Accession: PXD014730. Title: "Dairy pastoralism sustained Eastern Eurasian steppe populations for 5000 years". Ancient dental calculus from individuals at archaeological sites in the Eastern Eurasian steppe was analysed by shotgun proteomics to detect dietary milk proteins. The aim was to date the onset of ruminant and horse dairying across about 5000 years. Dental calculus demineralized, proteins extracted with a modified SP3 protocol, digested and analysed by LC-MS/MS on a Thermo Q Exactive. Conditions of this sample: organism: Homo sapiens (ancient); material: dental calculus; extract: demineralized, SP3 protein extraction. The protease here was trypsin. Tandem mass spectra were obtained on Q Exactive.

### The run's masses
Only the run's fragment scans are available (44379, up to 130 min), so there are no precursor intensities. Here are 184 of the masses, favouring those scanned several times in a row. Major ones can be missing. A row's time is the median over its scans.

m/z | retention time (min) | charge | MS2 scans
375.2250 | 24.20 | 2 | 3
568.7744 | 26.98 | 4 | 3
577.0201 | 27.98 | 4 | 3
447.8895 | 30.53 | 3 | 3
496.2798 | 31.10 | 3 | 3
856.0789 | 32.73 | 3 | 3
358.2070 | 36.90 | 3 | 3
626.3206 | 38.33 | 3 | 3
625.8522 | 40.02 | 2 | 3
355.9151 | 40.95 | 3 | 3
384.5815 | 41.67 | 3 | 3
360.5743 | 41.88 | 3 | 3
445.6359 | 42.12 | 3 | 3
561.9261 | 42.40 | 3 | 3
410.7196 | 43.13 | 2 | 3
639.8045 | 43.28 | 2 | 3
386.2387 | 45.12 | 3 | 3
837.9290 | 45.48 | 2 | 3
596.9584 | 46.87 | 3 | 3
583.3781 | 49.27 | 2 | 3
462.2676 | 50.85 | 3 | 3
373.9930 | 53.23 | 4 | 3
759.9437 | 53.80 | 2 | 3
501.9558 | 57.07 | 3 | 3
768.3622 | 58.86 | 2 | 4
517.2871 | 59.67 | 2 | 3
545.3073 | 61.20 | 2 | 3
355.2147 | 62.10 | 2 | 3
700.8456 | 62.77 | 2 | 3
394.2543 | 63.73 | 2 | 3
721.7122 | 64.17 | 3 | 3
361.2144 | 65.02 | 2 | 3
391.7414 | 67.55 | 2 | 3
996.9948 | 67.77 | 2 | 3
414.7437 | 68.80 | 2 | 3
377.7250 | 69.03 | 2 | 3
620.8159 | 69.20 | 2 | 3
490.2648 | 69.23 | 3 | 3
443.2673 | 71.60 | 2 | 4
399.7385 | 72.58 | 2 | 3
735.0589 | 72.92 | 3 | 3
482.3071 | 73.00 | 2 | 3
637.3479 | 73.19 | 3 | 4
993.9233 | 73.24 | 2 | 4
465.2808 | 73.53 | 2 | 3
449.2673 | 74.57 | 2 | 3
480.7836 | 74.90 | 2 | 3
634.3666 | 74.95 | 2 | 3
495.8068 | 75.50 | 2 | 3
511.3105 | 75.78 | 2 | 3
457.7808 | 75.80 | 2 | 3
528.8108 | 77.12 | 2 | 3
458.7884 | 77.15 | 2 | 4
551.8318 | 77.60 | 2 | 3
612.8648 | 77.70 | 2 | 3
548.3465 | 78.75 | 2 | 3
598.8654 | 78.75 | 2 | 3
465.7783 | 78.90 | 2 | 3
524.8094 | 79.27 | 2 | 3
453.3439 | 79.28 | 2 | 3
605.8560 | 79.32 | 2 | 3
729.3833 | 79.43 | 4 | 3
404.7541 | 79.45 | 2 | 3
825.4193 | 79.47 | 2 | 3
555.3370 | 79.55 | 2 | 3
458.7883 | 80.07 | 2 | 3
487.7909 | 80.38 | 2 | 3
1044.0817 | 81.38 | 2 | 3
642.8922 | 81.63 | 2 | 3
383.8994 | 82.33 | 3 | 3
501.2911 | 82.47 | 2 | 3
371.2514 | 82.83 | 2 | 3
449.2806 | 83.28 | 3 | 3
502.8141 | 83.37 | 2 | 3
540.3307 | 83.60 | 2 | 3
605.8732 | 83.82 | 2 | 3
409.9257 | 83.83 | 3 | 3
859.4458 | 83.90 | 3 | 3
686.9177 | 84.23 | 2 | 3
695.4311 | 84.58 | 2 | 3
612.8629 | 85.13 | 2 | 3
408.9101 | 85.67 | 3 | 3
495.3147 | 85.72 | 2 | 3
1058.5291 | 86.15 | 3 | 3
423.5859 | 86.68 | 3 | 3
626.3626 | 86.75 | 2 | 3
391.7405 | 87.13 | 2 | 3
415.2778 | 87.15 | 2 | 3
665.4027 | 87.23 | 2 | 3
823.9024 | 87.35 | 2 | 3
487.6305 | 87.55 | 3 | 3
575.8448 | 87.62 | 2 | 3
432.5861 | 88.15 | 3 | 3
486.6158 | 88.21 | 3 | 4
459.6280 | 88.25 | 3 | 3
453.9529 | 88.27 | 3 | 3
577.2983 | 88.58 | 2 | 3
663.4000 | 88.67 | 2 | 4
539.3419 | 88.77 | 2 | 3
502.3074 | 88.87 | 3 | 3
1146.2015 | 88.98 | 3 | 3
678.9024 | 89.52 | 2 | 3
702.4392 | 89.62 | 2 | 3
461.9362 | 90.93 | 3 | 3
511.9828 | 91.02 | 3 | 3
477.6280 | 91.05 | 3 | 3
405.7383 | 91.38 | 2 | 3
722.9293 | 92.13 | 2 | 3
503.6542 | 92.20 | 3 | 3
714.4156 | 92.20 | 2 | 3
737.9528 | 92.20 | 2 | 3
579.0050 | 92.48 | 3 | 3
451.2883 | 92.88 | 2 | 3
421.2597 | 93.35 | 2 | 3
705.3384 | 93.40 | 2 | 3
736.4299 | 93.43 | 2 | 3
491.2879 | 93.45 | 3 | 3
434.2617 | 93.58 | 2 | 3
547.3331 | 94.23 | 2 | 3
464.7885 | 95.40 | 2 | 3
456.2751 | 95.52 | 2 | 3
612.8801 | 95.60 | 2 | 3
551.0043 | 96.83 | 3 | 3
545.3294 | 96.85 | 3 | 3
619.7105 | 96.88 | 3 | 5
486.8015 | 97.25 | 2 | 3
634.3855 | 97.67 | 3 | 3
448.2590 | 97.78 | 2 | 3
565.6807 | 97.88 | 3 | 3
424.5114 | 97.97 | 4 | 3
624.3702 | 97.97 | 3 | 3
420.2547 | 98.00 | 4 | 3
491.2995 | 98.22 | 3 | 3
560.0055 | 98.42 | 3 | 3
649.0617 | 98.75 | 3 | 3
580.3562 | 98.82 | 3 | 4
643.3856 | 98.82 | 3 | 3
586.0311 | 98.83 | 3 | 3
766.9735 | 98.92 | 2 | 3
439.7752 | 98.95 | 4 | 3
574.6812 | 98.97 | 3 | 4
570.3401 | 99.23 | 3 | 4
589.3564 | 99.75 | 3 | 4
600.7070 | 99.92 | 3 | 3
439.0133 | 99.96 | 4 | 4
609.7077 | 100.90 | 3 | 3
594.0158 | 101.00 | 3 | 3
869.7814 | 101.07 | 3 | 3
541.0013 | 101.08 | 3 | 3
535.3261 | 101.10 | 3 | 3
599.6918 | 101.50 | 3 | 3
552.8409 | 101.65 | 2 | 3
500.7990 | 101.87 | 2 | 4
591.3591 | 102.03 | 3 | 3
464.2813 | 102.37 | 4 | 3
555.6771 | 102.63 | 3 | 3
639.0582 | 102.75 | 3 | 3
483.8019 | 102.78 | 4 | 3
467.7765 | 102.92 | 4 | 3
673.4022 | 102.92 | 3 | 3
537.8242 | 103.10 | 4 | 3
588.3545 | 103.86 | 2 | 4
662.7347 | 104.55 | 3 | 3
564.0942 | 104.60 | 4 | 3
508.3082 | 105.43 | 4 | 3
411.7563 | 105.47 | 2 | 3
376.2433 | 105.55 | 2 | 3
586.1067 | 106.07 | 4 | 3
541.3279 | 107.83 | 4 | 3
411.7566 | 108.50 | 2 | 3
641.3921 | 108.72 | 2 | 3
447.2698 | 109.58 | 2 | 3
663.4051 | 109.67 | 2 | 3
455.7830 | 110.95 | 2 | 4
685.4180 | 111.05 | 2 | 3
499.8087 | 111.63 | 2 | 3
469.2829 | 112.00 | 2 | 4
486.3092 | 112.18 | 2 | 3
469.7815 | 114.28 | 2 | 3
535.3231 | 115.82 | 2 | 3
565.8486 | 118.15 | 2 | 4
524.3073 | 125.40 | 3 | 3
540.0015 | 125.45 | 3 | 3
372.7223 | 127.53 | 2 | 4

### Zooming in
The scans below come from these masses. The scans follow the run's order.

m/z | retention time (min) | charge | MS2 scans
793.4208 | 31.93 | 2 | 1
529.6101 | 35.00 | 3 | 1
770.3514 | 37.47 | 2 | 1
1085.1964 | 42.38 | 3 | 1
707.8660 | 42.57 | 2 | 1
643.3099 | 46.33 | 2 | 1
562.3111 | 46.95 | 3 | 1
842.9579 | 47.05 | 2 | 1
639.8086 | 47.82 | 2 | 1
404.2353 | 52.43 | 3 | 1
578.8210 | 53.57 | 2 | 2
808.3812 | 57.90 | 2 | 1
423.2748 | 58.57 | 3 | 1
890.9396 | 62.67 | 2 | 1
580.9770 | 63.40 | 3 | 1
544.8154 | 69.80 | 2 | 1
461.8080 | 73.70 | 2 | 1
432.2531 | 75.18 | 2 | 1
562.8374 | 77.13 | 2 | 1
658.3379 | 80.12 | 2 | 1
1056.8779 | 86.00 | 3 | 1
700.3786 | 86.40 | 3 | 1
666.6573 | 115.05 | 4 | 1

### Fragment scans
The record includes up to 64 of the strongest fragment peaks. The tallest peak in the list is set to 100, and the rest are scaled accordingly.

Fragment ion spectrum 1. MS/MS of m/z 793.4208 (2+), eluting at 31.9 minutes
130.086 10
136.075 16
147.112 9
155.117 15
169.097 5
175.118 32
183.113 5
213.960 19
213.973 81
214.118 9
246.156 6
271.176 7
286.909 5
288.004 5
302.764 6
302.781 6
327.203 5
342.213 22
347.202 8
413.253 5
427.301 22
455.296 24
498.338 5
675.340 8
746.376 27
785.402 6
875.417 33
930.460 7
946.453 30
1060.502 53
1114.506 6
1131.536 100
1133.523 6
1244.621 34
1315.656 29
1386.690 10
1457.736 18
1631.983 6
ID: KAAAIANAEAQAETAR - high, 99%
Peak labels:
  1131.536 y11
  1060.502 y10
  1244.621 y12
  875.417 y8
  175.118 y1
  946.453 y9
  1315.656 y13
  746.376 y7
  455.296 b5
  427.301 a5
  342.213 b4
  1457.736 y15
  1386.690 y14
  214.118 int. AAA
  675.340 y6
  347.202 y3
  271.176 b3
  246.156 y2
  1114.506 y11-NH3
  183.113 b2-NH3
  327.203 int. AAAI

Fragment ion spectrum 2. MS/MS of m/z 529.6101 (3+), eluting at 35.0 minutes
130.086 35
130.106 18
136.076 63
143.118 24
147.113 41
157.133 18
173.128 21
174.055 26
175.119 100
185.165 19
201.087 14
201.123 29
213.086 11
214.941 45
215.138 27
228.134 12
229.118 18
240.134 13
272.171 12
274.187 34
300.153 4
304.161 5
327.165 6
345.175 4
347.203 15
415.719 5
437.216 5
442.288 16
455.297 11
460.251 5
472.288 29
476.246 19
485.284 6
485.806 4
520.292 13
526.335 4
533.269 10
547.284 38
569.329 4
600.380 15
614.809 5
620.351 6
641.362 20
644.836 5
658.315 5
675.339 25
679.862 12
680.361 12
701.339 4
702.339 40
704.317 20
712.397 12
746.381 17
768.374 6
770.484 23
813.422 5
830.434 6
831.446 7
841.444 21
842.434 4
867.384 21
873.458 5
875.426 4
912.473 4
Relative to scan 1, the neutral mass is about 0.98 Da heavier. The peaks in common include that scan's b5, y1, y3, y6, y7 and y8.
ID: KAAAIAN[Deamidated]AEAQAETAR - high, 98%
Peak labels:
  175.119 y1
  547.284 y5
  675.339 y6
  841.444 b9
  641.362 b7
  476.246 y4
  746.381 y7
  347.203 y3
  712.397 b8
  455.297 b5
  658.315 y6-NH3
  912.473 b10
  300.153 int. IAN[Deamidated]
  526.335 b6
  875.426 y8

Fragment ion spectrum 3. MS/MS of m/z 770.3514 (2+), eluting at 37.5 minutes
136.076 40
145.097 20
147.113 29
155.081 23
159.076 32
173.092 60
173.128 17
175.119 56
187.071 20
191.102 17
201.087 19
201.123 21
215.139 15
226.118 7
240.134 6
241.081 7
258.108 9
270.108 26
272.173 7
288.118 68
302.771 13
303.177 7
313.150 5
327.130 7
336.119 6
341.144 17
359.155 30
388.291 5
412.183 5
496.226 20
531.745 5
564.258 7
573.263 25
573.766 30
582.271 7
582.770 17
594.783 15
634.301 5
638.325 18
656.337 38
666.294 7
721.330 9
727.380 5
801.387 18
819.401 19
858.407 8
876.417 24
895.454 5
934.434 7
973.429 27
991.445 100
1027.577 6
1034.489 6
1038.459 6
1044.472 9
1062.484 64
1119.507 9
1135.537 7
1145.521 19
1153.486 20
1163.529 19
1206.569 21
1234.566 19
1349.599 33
ID: EALRADYGDATADAT - high, 99%
Peak labels:
  991.445 b9
  288.118 y3-H2O
  1062.484 b10
  173.092 a2
  136.076 imm Y
  656.337 b6
  1349.599 b13
  159.076 int. AD-CO
  573.766 b11-H2O++ 13C
  359.155 y4-H2O
  973.429 b9-H2O
  573.263 b11-H2O++
  876.417 b8
  1206.569 a12
  187.071 int. AD
  496.226 b9++
  201.087 b2
  1163.529 b11
  819.401 b7
  1234.566 b12
  1145.521 b11-H2O
  638.325 b6-H2O
  801.387 b7-H2O
  191.102 y2
  258.108 int. ADA
  1044.472 b10-H2O
  858.407 b8-H2O
  582.271 b11++
  1135.537 a11
  666.294 b13-H2O++
  1034.489 a10
  336.119 int. DYG
  531.745 b10++

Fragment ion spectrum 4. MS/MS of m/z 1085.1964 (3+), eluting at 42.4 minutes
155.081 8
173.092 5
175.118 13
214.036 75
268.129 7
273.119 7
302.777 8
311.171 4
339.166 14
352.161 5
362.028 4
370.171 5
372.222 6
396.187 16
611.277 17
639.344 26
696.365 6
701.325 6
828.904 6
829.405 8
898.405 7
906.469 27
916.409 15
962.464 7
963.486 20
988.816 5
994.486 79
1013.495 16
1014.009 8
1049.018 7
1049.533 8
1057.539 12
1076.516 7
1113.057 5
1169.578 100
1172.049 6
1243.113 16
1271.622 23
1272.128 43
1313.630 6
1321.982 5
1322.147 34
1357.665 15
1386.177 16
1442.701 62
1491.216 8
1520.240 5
ID: GSAGPP[Oxidation]GATGFP[Oxidation]GAAGRVGPP[Oxidation]GPSGNAGP[Oxidation]PGP[Oxidation]PGPAGK - very low, 10% or GSAGPP[Oxidation]GATGFP[Oxidation]GAAGRVGP[Oxidation]PGPSGNAGPP[Oxidation]GP[Oxidation]PGPAGK - very low, 10% or GSAGPP[Oxidation]GATGFP[Oxidation]GAAGRVGP[Oxidation]PGPSGNAGP[Oxidation]PGPP[Oxidation]GPAGK - very low, 10%
The doubt is over which residue is modified.
Peak labels, taking the likeliest candidate:
  1169.578 y27++
  1442.701 y33++
  1272.128 y29++ 13C
  1322.147 y30++
  906.469 y10
  639.344 y7
  1271.622 y29++
  963.486 y11
  611.277 b8
  1013.495 y35+++
  1386.177 y32++
  1243.113 y28++
  916.409 b11
  1357.665 y31++
  339.166 int. AGPP[Oxidation]
  1491.216 y34++
  829.405 y19++ 13C
  155.081 int. GP
  1049.018 y24++
  898.405 b11-H2O
  273.119 b4
  268.129 int. GPP[Oxidation]
  828.904 y19++
  1313.630 y30-NH3++
  696.365 y8
  372.222 y4
  173.092 int. AT
  370.171 b5
  1113.057 y26++
  352.161 b5-H2O

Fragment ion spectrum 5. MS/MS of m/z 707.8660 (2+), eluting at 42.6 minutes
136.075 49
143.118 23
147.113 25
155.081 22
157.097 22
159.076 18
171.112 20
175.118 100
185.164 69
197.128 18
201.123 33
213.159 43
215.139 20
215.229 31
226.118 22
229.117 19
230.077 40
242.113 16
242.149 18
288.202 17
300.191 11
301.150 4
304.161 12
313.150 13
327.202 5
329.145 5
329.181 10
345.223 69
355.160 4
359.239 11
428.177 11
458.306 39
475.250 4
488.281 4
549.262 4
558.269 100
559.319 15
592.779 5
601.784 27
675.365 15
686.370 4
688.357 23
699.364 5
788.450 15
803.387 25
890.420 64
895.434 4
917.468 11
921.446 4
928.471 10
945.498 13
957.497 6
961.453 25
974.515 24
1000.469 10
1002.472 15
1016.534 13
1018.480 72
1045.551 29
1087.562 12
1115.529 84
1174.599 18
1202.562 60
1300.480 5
ID: VISPGASDEAEALR - high, 99%
Peak labels:
  558.269 y11++
  175.118 y1
  1115.529 y11
  1018.480 y10
  185.164 a2
  890.420 y8
  1202.562 y12
  213.159 b2
  201.123 int. IS
  601.784 y12++
  803.387 y7
  961.453 y9
  688.357 y6
  155.081 int. PG
  226.118 int. PGA
  159.076 int. AS
  288.202 y2
  242.113 int. SPG
  559.319 y5
  313.150 int. SPGA
  359.239 y3
  428.177 int. PGASD
  300.191 b3
  1000.469 y10-H2O
  592.779 y12-H2O++
  488.281 y4
  549.262 y11-H2O++

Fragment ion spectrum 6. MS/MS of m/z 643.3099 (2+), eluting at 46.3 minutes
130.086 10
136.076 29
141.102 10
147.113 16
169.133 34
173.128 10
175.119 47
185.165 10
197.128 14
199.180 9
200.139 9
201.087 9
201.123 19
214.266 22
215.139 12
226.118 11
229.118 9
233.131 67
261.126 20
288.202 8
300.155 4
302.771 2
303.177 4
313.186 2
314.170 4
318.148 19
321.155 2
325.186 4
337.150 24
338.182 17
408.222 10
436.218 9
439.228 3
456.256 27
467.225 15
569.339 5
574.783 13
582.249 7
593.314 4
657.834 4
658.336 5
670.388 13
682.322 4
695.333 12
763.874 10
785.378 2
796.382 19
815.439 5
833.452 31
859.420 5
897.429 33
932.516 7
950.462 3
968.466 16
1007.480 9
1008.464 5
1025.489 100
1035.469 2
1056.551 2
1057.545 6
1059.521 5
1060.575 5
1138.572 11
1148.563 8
ID: M[Oxidation]IGATTLDEYR - high, 99%
Peak labels:
  1025.489 y9
  233.131 a2
  175.119 y1
  897.429 y7
  136.076 imm Y
  261.126 b2
  796.382 y6
  201.123 int. LD-CO
  318.148 b3
  338.182 y2
  968.466 y8
  467.225 y3
  197.128 b2-CH4SO
  695.333 y5
  215.139 int. TL
  1138.572 y10
  229.118 int. LD
  1007.480 y9-H2O
  582.249 y4
  1008.464 y9-NH3
  325.186 b4-CH4SO
  950.462 y8-H2O
  321.155 y2-NH3
Looks chimeric with: EPQVYTLPPSR, charge 2, m/z 643.84; its peaks: y4 456.256, y5 569.339, y6 670.388, y7 833.452, y8 932.516, y9 1060.575

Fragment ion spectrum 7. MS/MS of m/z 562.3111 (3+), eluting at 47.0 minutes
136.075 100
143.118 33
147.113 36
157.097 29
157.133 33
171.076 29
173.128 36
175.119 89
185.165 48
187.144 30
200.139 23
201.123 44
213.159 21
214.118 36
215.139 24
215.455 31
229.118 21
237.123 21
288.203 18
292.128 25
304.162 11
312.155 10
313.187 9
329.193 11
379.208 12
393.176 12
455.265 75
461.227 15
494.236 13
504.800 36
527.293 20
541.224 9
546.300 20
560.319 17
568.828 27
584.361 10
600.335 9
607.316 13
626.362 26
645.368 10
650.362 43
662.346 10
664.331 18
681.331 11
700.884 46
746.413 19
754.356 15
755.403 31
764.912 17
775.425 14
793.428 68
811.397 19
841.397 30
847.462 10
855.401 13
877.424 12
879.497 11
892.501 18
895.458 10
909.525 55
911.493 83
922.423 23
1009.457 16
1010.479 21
ID: VGGATYQVPVEVRPGR - high, 99%
Peak labels:
  136.075 imm Y
  175.119 y1
  455.265 y8++
  793.428 y15++
  909.525 y8
  700.884 y12++
  650.362 y11++
  504.800 y9++
  214.118 b3
  157.097 b2
  568.828 y10++
  892.501 y8-NH3
  560.319 y10-NH3++
  764.912 y14++
  393.176 int. TYQ
  329.193 y3
  584.361 y5

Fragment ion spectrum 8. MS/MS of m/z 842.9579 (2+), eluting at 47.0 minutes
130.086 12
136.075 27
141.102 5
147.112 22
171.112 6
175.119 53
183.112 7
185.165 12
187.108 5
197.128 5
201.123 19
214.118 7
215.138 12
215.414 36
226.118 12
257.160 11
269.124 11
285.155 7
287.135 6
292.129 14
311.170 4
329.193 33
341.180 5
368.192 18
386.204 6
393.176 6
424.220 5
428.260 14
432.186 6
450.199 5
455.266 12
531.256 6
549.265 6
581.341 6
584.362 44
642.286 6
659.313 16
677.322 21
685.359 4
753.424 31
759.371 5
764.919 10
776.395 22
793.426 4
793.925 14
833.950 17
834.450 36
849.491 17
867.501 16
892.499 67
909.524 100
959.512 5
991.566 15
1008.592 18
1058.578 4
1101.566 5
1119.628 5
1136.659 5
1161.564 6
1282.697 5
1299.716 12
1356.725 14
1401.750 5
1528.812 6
Same neutral mass as scan 7, in a different charge state and at about the same time. The peaks in common include scan 7's b3, y1, y3, y5, y8, y8++, y14++ and y15++.
ID: VGGATYQVPVEVRPGR - high, 99%
Peak labels:
  909.524 y8
  892.499 y8-NH3
  175.119 y1
  584.362 y5
  834.450 p-NH3++
  329.193 y3
  136.075 imm Y
  776.395 b8
  677.322 b7
  368.192 b5-H2O
  1008.592 y9
  833.950 p-H2O++
  659.313 b7-H2O
  991.566 y9-NH3
  292.129 int. YQ
  1356.725 b13
  1299.716 y11
  455.266 y8++
  257.160 a4
  764.919 y14++
  285.155 b4
  214.118 b3
  287.135 int. GGAT
  531.256 b6-H2O
  1528.812 y14
  581.341 int. PVEVR
  393.176 int. TYQ
  549.265 b6
  386.204 b5
  1282.697 y11-NH3
  1119.628 y10-NH3
  197.128 int. VP
  759.371 b8-NH3
  1136.659 y10
  793.426 y15++

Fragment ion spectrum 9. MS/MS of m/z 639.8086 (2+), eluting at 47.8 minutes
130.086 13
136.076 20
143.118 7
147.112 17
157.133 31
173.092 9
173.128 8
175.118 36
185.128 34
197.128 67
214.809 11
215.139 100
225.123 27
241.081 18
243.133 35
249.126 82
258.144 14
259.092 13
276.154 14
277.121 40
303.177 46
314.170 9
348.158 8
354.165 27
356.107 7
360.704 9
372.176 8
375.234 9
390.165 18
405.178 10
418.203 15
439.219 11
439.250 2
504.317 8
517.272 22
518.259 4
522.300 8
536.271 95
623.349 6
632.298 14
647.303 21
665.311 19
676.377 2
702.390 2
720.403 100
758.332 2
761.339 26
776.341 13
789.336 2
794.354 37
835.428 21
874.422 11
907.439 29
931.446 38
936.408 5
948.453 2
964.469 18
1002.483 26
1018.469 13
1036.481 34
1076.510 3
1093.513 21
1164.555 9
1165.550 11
ID: EIELEEPYEK - high, 99%
Peak labels:
  215.139 a2
  536.271 y4
  794.354 y6
  243.133 b2
  1036.481 y8
  907.439 y7
  225.123 b2-H2O
  354.165 b3-H2O
  647.303 y5-H2O
  136.076 imm Y
  665.311 y5
  390.165 int. EPY
  147.112 y1
  276.154 y2
  258.144 y2-H2O
  130.086 y1-NH3
  776.341 y6-H2O
  1018.469 y8-H2O
  439.219 y3
  372.176 b3
  518.259 y4-H2O

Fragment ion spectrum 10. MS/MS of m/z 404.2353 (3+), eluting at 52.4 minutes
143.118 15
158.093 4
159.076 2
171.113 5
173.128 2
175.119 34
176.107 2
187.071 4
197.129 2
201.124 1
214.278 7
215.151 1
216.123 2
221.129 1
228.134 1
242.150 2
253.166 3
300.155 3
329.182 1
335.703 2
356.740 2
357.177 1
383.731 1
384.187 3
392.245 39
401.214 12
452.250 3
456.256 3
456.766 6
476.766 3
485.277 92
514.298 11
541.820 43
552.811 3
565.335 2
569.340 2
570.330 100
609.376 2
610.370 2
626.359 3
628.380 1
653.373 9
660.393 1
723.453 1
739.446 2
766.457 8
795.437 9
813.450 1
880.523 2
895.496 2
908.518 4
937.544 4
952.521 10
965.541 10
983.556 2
ID: AGLGEIRLPER - high, 99%
Peak labels:
  570.330 y10++
  485.277 y8++
  541.820 y9++
  392.245 y6++
  175.119 y1
  143.118 int. GL-CO
  401.214 y3
  514.298 y4
  952.521 y8-NH3
  653.373 y5-NH3
  766.457 y6-NH3
  456.766 y7++
  171.113 int. GL
  187.071 int. GE
  158.093 y1-NH3
  456.256 int. GEIR
  300.155 int. LGE
  384.187 y3-NH3
  476.766 y8-NH3++
  159.076 int. GE-CO
  895.496 y7-NH3
  335.703 y5++
  242.150 b3
  357.177 int. GLGE
  383.731 y6-NH3++
  228.134 int. GLG

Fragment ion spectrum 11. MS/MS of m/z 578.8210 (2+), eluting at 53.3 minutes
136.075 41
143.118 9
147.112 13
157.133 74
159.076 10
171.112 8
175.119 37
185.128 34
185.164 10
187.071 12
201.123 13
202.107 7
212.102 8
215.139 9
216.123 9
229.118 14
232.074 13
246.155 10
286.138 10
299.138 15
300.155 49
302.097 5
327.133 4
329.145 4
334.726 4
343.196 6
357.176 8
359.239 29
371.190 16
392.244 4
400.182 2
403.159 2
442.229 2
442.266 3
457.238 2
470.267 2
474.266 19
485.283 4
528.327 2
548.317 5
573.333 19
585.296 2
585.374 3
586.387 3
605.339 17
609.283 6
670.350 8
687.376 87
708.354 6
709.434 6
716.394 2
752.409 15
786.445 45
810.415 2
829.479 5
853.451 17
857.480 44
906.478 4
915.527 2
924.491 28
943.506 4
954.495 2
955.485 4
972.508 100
ID: ALDAVNVDIAR - high, 99%
Peak labels:
  972.508 y9
  687.376 y6
  157.133 a2
  300.155 b3
  786.445 y7
  857.480 y8
  175.119 y1
  185.128 b2
  359.239 y3
  573.333 y5
  474.266 y4
  371.190 b4
  229.118 int. LD
  201.123 int. LD-CO
  187.071 int. DA
  159.076 int. DA-CO
  286.138 int. DAV
  246.155 y2
  143.118 int. AV-CO
  171.112 int. AV
  670.350 y6-NH3
  343.196 a4
  955.485 y9-NH3
  329.145 int. NVD
  442.229 int. NVDI
  400.182 int. DAVN
  457.238 y4-NH3
  954.495 y9-H2O

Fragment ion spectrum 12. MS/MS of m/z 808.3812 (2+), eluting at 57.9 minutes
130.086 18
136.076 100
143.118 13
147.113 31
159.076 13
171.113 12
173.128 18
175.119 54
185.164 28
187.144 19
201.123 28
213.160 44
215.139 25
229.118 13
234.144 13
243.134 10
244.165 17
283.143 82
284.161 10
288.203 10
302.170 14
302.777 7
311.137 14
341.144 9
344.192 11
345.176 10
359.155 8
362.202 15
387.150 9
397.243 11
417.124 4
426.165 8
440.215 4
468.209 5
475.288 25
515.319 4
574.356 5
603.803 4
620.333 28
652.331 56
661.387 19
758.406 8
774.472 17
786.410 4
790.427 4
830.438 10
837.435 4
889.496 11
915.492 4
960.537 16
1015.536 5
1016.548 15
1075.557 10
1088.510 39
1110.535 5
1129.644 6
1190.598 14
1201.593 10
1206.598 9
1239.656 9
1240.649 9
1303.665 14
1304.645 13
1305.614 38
ID: FYDDDADLSVIQSK - high, 99%
Peak labels:
  136.076 imm Y
  283.143 a2
  213.160 int. VI
  1305.614 y12
  147.113 y1
  185.164 int. VI-CO
  201.123 int. LS
  475.288 y4
  661.387 y6
  130.086 y1-NH3
  173.128 int. LS-CO
  774.472 y7
  960.537 y9
  362.202 y3
  311.137 b2
  1190.598 y11
  234.144 y2
  229.118 int. DL
  344.192 y3-H2O
  889.496 y8
  1075.557 y10
  345.176 y3-NH3
  426.165 b3
  574.356 y5
  417.124 int. DDDA

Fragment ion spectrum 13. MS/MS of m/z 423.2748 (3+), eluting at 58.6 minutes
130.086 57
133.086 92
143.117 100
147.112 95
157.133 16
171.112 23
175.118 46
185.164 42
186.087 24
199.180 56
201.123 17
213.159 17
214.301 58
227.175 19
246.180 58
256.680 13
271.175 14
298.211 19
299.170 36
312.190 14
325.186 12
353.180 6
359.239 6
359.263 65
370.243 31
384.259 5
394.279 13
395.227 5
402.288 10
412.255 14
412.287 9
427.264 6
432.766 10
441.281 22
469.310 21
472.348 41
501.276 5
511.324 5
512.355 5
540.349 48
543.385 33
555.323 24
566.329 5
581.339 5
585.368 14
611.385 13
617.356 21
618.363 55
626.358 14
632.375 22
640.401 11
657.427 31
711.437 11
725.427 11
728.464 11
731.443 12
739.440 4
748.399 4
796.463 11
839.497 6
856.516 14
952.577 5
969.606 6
ID: GIKLGAANALLVK - high, 99%
Peak labels:
  143.117 a2
  147.112 y1
  359.263 y3
  246.180 y2
  130.086 y1-NH3
  199.180 int. LL-CO
  540.349 b6
  185.164 int. LV-CO
  472.348 y4
  299.170 int. NAL
  543.385 y5
  370.243 int. KLGA
  657.427 y6
  186.087 int. AN
  171.112 b2
  469.310 b5
  298.211 int. ALL
  227.175 int. LL
  213.159 int. LV
  412.255 int. NALL
  856.516 y9
  611.385 b7
  394.279 b4-H2O
  640.401 y6-NH3
  728.464 y7
  725.427 b8
  796.463 b9
  711.437 y7-NH3
  412.287 b4
  969.606 y10
  839.497 y9-NH3
  512.355 a6
  952.577 y10-NH3

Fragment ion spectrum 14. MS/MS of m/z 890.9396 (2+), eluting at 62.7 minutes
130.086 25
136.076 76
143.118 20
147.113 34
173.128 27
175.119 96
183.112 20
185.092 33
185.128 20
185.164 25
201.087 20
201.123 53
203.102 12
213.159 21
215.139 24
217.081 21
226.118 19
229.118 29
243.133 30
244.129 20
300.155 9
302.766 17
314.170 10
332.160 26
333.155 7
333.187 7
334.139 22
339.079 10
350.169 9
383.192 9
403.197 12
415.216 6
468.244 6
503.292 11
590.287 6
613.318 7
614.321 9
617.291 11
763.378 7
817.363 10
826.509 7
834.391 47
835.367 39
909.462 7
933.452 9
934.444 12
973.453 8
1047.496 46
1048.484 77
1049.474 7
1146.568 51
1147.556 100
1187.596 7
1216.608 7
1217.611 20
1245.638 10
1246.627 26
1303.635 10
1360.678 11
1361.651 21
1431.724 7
ID: TTFAN[Deamidated]VVNVC[Carbamidomethyl]GNQSIR - low, 40% or TTFANVVN[Deamidated]VC[Carbamidomethyl]GNQSIR - very low, 30% or TTFANVVNVC[Carbamidomethyl]GN[Deamidated]QSIR - very low, 20%
The doubt is over which residue is modified.
Peak labels, taking the likeliest candidate:
  175.119 y1
  1146.568 y10
  834.391 y7
  1047.496 y9
  185.092 b2-H2O
  332.160 b3-H2O
  334.139 int. FAN[Deamidated]
  203.102 b2
  403.197 b4-H2O
  1360.678 y12
  503.292 y4
  617.291 b6-H2O
  314.170 int. N[Deamidated]VV
  817.363 y7-NH3
  1245.638 y11
  350.169 b3
  933.452 y8
  614.321 y11-H2O++
  1431.724 y13

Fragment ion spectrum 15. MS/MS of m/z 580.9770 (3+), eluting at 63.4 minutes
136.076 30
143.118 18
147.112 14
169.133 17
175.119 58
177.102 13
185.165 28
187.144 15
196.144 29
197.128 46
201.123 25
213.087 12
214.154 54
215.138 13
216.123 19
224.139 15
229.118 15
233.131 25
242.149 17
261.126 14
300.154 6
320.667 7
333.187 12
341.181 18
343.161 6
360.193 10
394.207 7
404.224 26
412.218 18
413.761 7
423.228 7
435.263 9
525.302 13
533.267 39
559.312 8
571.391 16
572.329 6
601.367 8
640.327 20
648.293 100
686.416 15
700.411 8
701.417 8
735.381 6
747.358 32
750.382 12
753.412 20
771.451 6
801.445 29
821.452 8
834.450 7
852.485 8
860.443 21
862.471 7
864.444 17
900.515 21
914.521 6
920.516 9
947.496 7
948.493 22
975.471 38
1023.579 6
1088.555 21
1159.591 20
ID: QLPDKAIDLVDEAASR - high, 99%
Peak labels:
  648.293 y6
  175.119 y1
  214.154 a2
  533.267 y5
  975.471 y9
  747.358 y7
  404.224 y4
  201.123 int. ID-CO
  1088.555 y10
  860.443 y8
  640.327 int. PDKAID
  1159.591 y11
  412.218 int. PDKA
  341.181 int. PDK
  242.149 b2
  864.444 b8-NH3
  229.118 int. ID
  224.139 b2-H2O
  525.302 int. PDKAI
  333.187 y3
  750.382 y14++
  213.087 int. PD
  300.154 int. AID

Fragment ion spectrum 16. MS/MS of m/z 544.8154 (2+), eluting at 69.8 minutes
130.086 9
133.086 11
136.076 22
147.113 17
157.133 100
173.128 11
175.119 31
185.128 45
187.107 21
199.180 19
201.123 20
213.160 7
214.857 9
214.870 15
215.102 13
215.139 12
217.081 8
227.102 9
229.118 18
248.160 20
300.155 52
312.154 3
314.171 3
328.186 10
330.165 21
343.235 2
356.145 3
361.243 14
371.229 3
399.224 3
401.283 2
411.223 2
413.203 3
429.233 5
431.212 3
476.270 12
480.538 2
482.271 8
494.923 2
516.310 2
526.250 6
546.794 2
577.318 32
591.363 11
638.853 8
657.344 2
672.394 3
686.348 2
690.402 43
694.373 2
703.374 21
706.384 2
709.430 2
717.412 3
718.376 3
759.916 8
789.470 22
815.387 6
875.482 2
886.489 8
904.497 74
ID: ALDVLTDLTK - high, 99%
Peak labels:
  157.133 a2
  904.497 y8
  300.155 b3
  185.128 b2
  690.402 y6
  577.318 y5
  789.470 y7
  330.165 int. LTD
  187.107 int. DV-CO
  248.160 y2
  201.123 int. LD-CO
  229.118 int. LD
  147.113 y1
  361.243 y3
  215.102 int. DV
  476.270 y4
  215.139 int. LT
  328.186 int. LDV
  130.086 y1-NH3
  217.081 int. TD
  886.489 y8-H2O
  213.160 int. VL
  429.233 int. DVLT
  371.229 a4
  399.224 b4
  312.154 int. LTD-H2O
  431.212 int. TDLT
  672.394 y6-H2O
  343.235 y3-H2O

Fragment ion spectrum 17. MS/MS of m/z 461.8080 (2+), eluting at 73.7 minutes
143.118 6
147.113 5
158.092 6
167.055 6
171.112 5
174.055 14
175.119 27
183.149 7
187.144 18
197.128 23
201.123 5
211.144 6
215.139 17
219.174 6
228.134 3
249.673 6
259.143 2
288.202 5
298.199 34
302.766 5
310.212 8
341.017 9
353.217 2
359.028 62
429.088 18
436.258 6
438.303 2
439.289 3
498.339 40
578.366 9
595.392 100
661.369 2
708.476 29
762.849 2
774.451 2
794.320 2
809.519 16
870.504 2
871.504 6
ID: ITIPPILR - high, 99%
Peak labels:
  595.392 y5
  498.339 y4
  298.199 y5++
  708.476 y6
  175.119 y1
  197.128 b2-H2O
  187.144 a2
  215.139 b2
  809.519 y7
  578.366 y5-NH3
  310.212 b3-H2O
  183.149 int. IP-CO
  211.144 int. IP
  249.673 y4++
  158.092 y1-NH3
  288.202 y2

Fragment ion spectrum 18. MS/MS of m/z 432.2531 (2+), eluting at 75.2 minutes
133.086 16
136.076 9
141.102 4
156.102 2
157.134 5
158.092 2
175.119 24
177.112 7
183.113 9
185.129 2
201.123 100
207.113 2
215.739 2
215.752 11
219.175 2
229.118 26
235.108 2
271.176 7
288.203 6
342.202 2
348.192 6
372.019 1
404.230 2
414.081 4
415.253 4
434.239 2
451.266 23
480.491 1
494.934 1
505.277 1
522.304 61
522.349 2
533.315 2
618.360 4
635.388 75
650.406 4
ID: DIIAYLR - high, 98%
Peak labels:
  201.123 a2
  635.388 y5
  522.304 y4
  229.118 b2
  175.119 y1
  451.266 y3
  136.076 imm Y
  271.176 y2-NH3
  288.203 y2
  348.192 int. IAY
  157.134 int. IA-CO
  618.360 y5-NH3
  185.129 int. IA
  158.092 y1-NH3
  434.239 y3-NH3
  235.108 int. AY
  207.113 int. AY-CO
  342.202 b3
  505.277 y4-NH3

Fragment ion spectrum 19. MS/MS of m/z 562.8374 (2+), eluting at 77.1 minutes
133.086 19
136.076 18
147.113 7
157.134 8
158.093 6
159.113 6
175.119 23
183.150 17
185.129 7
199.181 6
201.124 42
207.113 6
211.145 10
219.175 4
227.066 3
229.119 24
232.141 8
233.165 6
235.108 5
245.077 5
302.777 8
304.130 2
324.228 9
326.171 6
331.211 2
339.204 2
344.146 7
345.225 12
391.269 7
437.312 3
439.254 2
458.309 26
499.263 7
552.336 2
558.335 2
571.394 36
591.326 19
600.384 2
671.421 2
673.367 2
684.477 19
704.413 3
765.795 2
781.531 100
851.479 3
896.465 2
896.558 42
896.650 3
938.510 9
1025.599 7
ID: VEDPLLIIGR - high, 99%
Peak labels:
  781.531 y7
  896.558 y8
  201.124 a2
  571.394 y5
  458.309 y4
  229.119 b2
  175.119 y1
  684.477 y6
  183.150 int. PL-CO
  345.225 y3
  211.145 int. PL
  324.228 int. PLL
  232.141 y2
  1025.599 y9
  344.146 b3
  391.269 y7++
  326.171 int. DPL
  158.093 y1-NH3
  245.077 int. ED
  227.066 int. ED-H2O
  437.312 int. PLLI
  439.254 int. DPLL

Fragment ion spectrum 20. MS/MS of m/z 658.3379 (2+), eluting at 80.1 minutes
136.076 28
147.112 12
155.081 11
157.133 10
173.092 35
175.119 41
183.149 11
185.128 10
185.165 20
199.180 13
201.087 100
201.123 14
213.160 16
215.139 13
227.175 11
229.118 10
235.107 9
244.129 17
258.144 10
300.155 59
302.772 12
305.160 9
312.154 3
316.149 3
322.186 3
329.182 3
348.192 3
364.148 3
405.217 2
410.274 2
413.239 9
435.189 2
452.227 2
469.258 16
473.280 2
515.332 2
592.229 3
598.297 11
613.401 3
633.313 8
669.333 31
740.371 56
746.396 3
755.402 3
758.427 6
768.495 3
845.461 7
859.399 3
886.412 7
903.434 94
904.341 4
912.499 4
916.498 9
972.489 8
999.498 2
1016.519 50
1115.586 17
ID: AEVLYAAEFFR - high, 99%
Peak labels:
  201.087 b2
  903.434 y7
  300.155 b3
  740.371 y6
  1016.519 y8
  175.119 y1
  173.092 a2
  669.333 y5
  136.076 imm Y
  185.165 int. VL-CO
  1115.586 y9
  213.160 int. VL
  469.258 y3
  201.123 int. EV-CO
  598.297 y4
  229.118 int. EV
  235.107 int. YA
  305.160 y2-NH3
  413.239 b4
  886.412 y7-NH3
  322.186 y2
  348.192 int. LYA
  999.498 y8-NH3
  435.189 int. YAAE

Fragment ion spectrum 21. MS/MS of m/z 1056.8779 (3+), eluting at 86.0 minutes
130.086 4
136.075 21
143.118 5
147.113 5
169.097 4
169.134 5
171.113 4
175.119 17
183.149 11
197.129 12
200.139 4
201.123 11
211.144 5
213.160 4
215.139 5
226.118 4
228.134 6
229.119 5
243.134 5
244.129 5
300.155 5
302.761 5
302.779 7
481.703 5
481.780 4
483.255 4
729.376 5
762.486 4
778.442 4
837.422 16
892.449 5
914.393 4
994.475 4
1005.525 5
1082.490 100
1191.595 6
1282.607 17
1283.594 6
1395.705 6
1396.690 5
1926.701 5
ID: LKTDAEAYLGEPVTNAVITVPAYFNDAER at M+1 - fairly high, 90%
Peak labels:
  1082.490 y9
  136.075 imm Y
  175.119 y1
  1282.607 y11
  837.422 b16++
  197.129 int. PV
  201.123 int. VT
  1191.595 b11
  300.155 int. LGE
  215.139 int. IT
  1005.525 b9
  729.376 b7
  143.118 int. LG-CO
  892.449 b8
  169.134 int. PV-CO
  483.255 int. PVTNA
  169.097 int. PA
  914.393 y7
  171.113 int. LG
  213.160 int. VI

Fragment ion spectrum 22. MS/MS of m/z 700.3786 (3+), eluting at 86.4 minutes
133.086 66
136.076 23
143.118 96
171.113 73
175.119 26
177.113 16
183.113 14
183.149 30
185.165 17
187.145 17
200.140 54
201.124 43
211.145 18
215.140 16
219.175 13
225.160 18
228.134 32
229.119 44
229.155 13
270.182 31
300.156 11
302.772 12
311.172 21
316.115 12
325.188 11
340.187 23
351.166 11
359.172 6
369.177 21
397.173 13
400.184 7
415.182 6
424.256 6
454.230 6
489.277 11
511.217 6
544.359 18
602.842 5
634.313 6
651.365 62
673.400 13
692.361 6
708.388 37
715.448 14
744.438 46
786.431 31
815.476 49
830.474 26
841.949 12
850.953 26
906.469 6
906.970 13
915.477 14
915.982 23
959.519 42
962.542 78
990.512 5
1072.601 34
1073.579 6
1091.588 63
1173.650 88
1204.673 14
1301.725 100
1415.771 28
ID: GLVEEGVNPLEFAAEQLRK - high, 99%
Peak labels:
  1301.725 y11
  143.118 a2
  962.542 y8
  171.113 b2
  1091.588 y9
  651.365 y11++
  200.140 y3-NH3++
  815.476 y7
  744.438 y6
  229.119 int. VE
  201.124 int. VE-CO
  708.388 y12++
  786.431 y14++
  270.182 b3
  183.149 int. PL-CO
  1415.771 y12
  850.953 y15++
  915.982 y16++ 13C
  340.187 int. PLE
  311.172 int. VNP
  544.359 y4
  211.145 int. PL
  1204.673 y10
  915.477 y16++
  673.400 y5
  906.970 y16-NH3++
  841.949 y15-H2O++
  316.115 int. EEG
  325.188 int. NPL
  400.184 int. EGVN
  906.469 y16-H2O++
  1073.579 y9-H2O
  424.256 int. VNPL
  415.182 int. VEEG
  454.230 int. NPLE
  602.842 y10++

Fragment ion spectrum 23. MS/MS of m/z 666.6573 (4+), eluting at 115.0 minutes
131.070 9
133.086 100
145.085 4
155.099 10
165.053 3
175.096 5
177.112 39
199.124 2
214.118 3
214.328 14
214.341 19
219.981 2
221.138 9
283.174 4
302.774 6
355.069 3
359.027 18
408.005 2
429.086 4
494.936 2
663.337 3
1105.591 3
ID: no confident match

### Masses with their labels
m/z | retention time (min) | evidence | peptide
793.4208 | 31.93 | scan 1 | KAAAIANAEAQAETAR
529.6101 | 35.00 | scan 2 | KAAAIAN[Deamidated]AEAQAETAR
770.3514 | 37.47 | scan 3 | EALRADYGDATADAT
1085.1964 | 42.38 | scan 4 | GSAGPP[Oxidation]GATGFP[Oxidation]GAAGRVGPP[Oxidation]GPSGNAGP[Oxidation]PGP[Oxidation]PGPAGK (only a guess)
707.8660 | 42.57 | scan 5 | VISPGASDEAEALR
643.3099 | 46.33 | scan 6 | M[Oxidation]IGATTLDEYR
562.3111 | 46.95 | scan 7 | VGGATYQVPVEVRPGR
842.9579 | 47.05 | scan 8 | VGGATYQVPVEVRPGR
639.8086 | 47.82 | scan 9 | EIELEEPYEK
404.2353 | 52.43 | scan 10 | AGLGEIRLPER
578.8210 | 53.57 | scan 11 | ALDAVNVDIAR
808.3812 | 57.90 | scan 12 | FYDDDADLSVIQSK
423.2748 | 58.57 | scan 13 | GIKLGAANALLVK
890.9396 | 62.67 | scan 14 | TTFAN[Deamidated]VVNVC[Carbamidomethyl]GNQSIR (site uncertain)
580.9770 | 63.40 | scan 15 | QLPDKAIDLVDEAASR
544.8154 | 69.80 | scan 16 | ALDVLTDLTK
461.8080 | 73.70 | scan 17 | ITIPPILR
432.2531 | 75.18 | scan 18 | DIIAYLR
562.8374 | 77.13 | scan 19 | VEDPLLIIGR
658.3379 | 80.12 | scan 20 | AEVLYAAEFFR
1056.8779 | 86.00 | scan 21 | LKTDAEAYLGEPVTNAVITVPAYFNDAER at M+1
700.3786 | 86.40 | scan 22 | GLVEEGVNPLEFAAEQLRK
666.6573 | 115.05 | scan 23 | unknown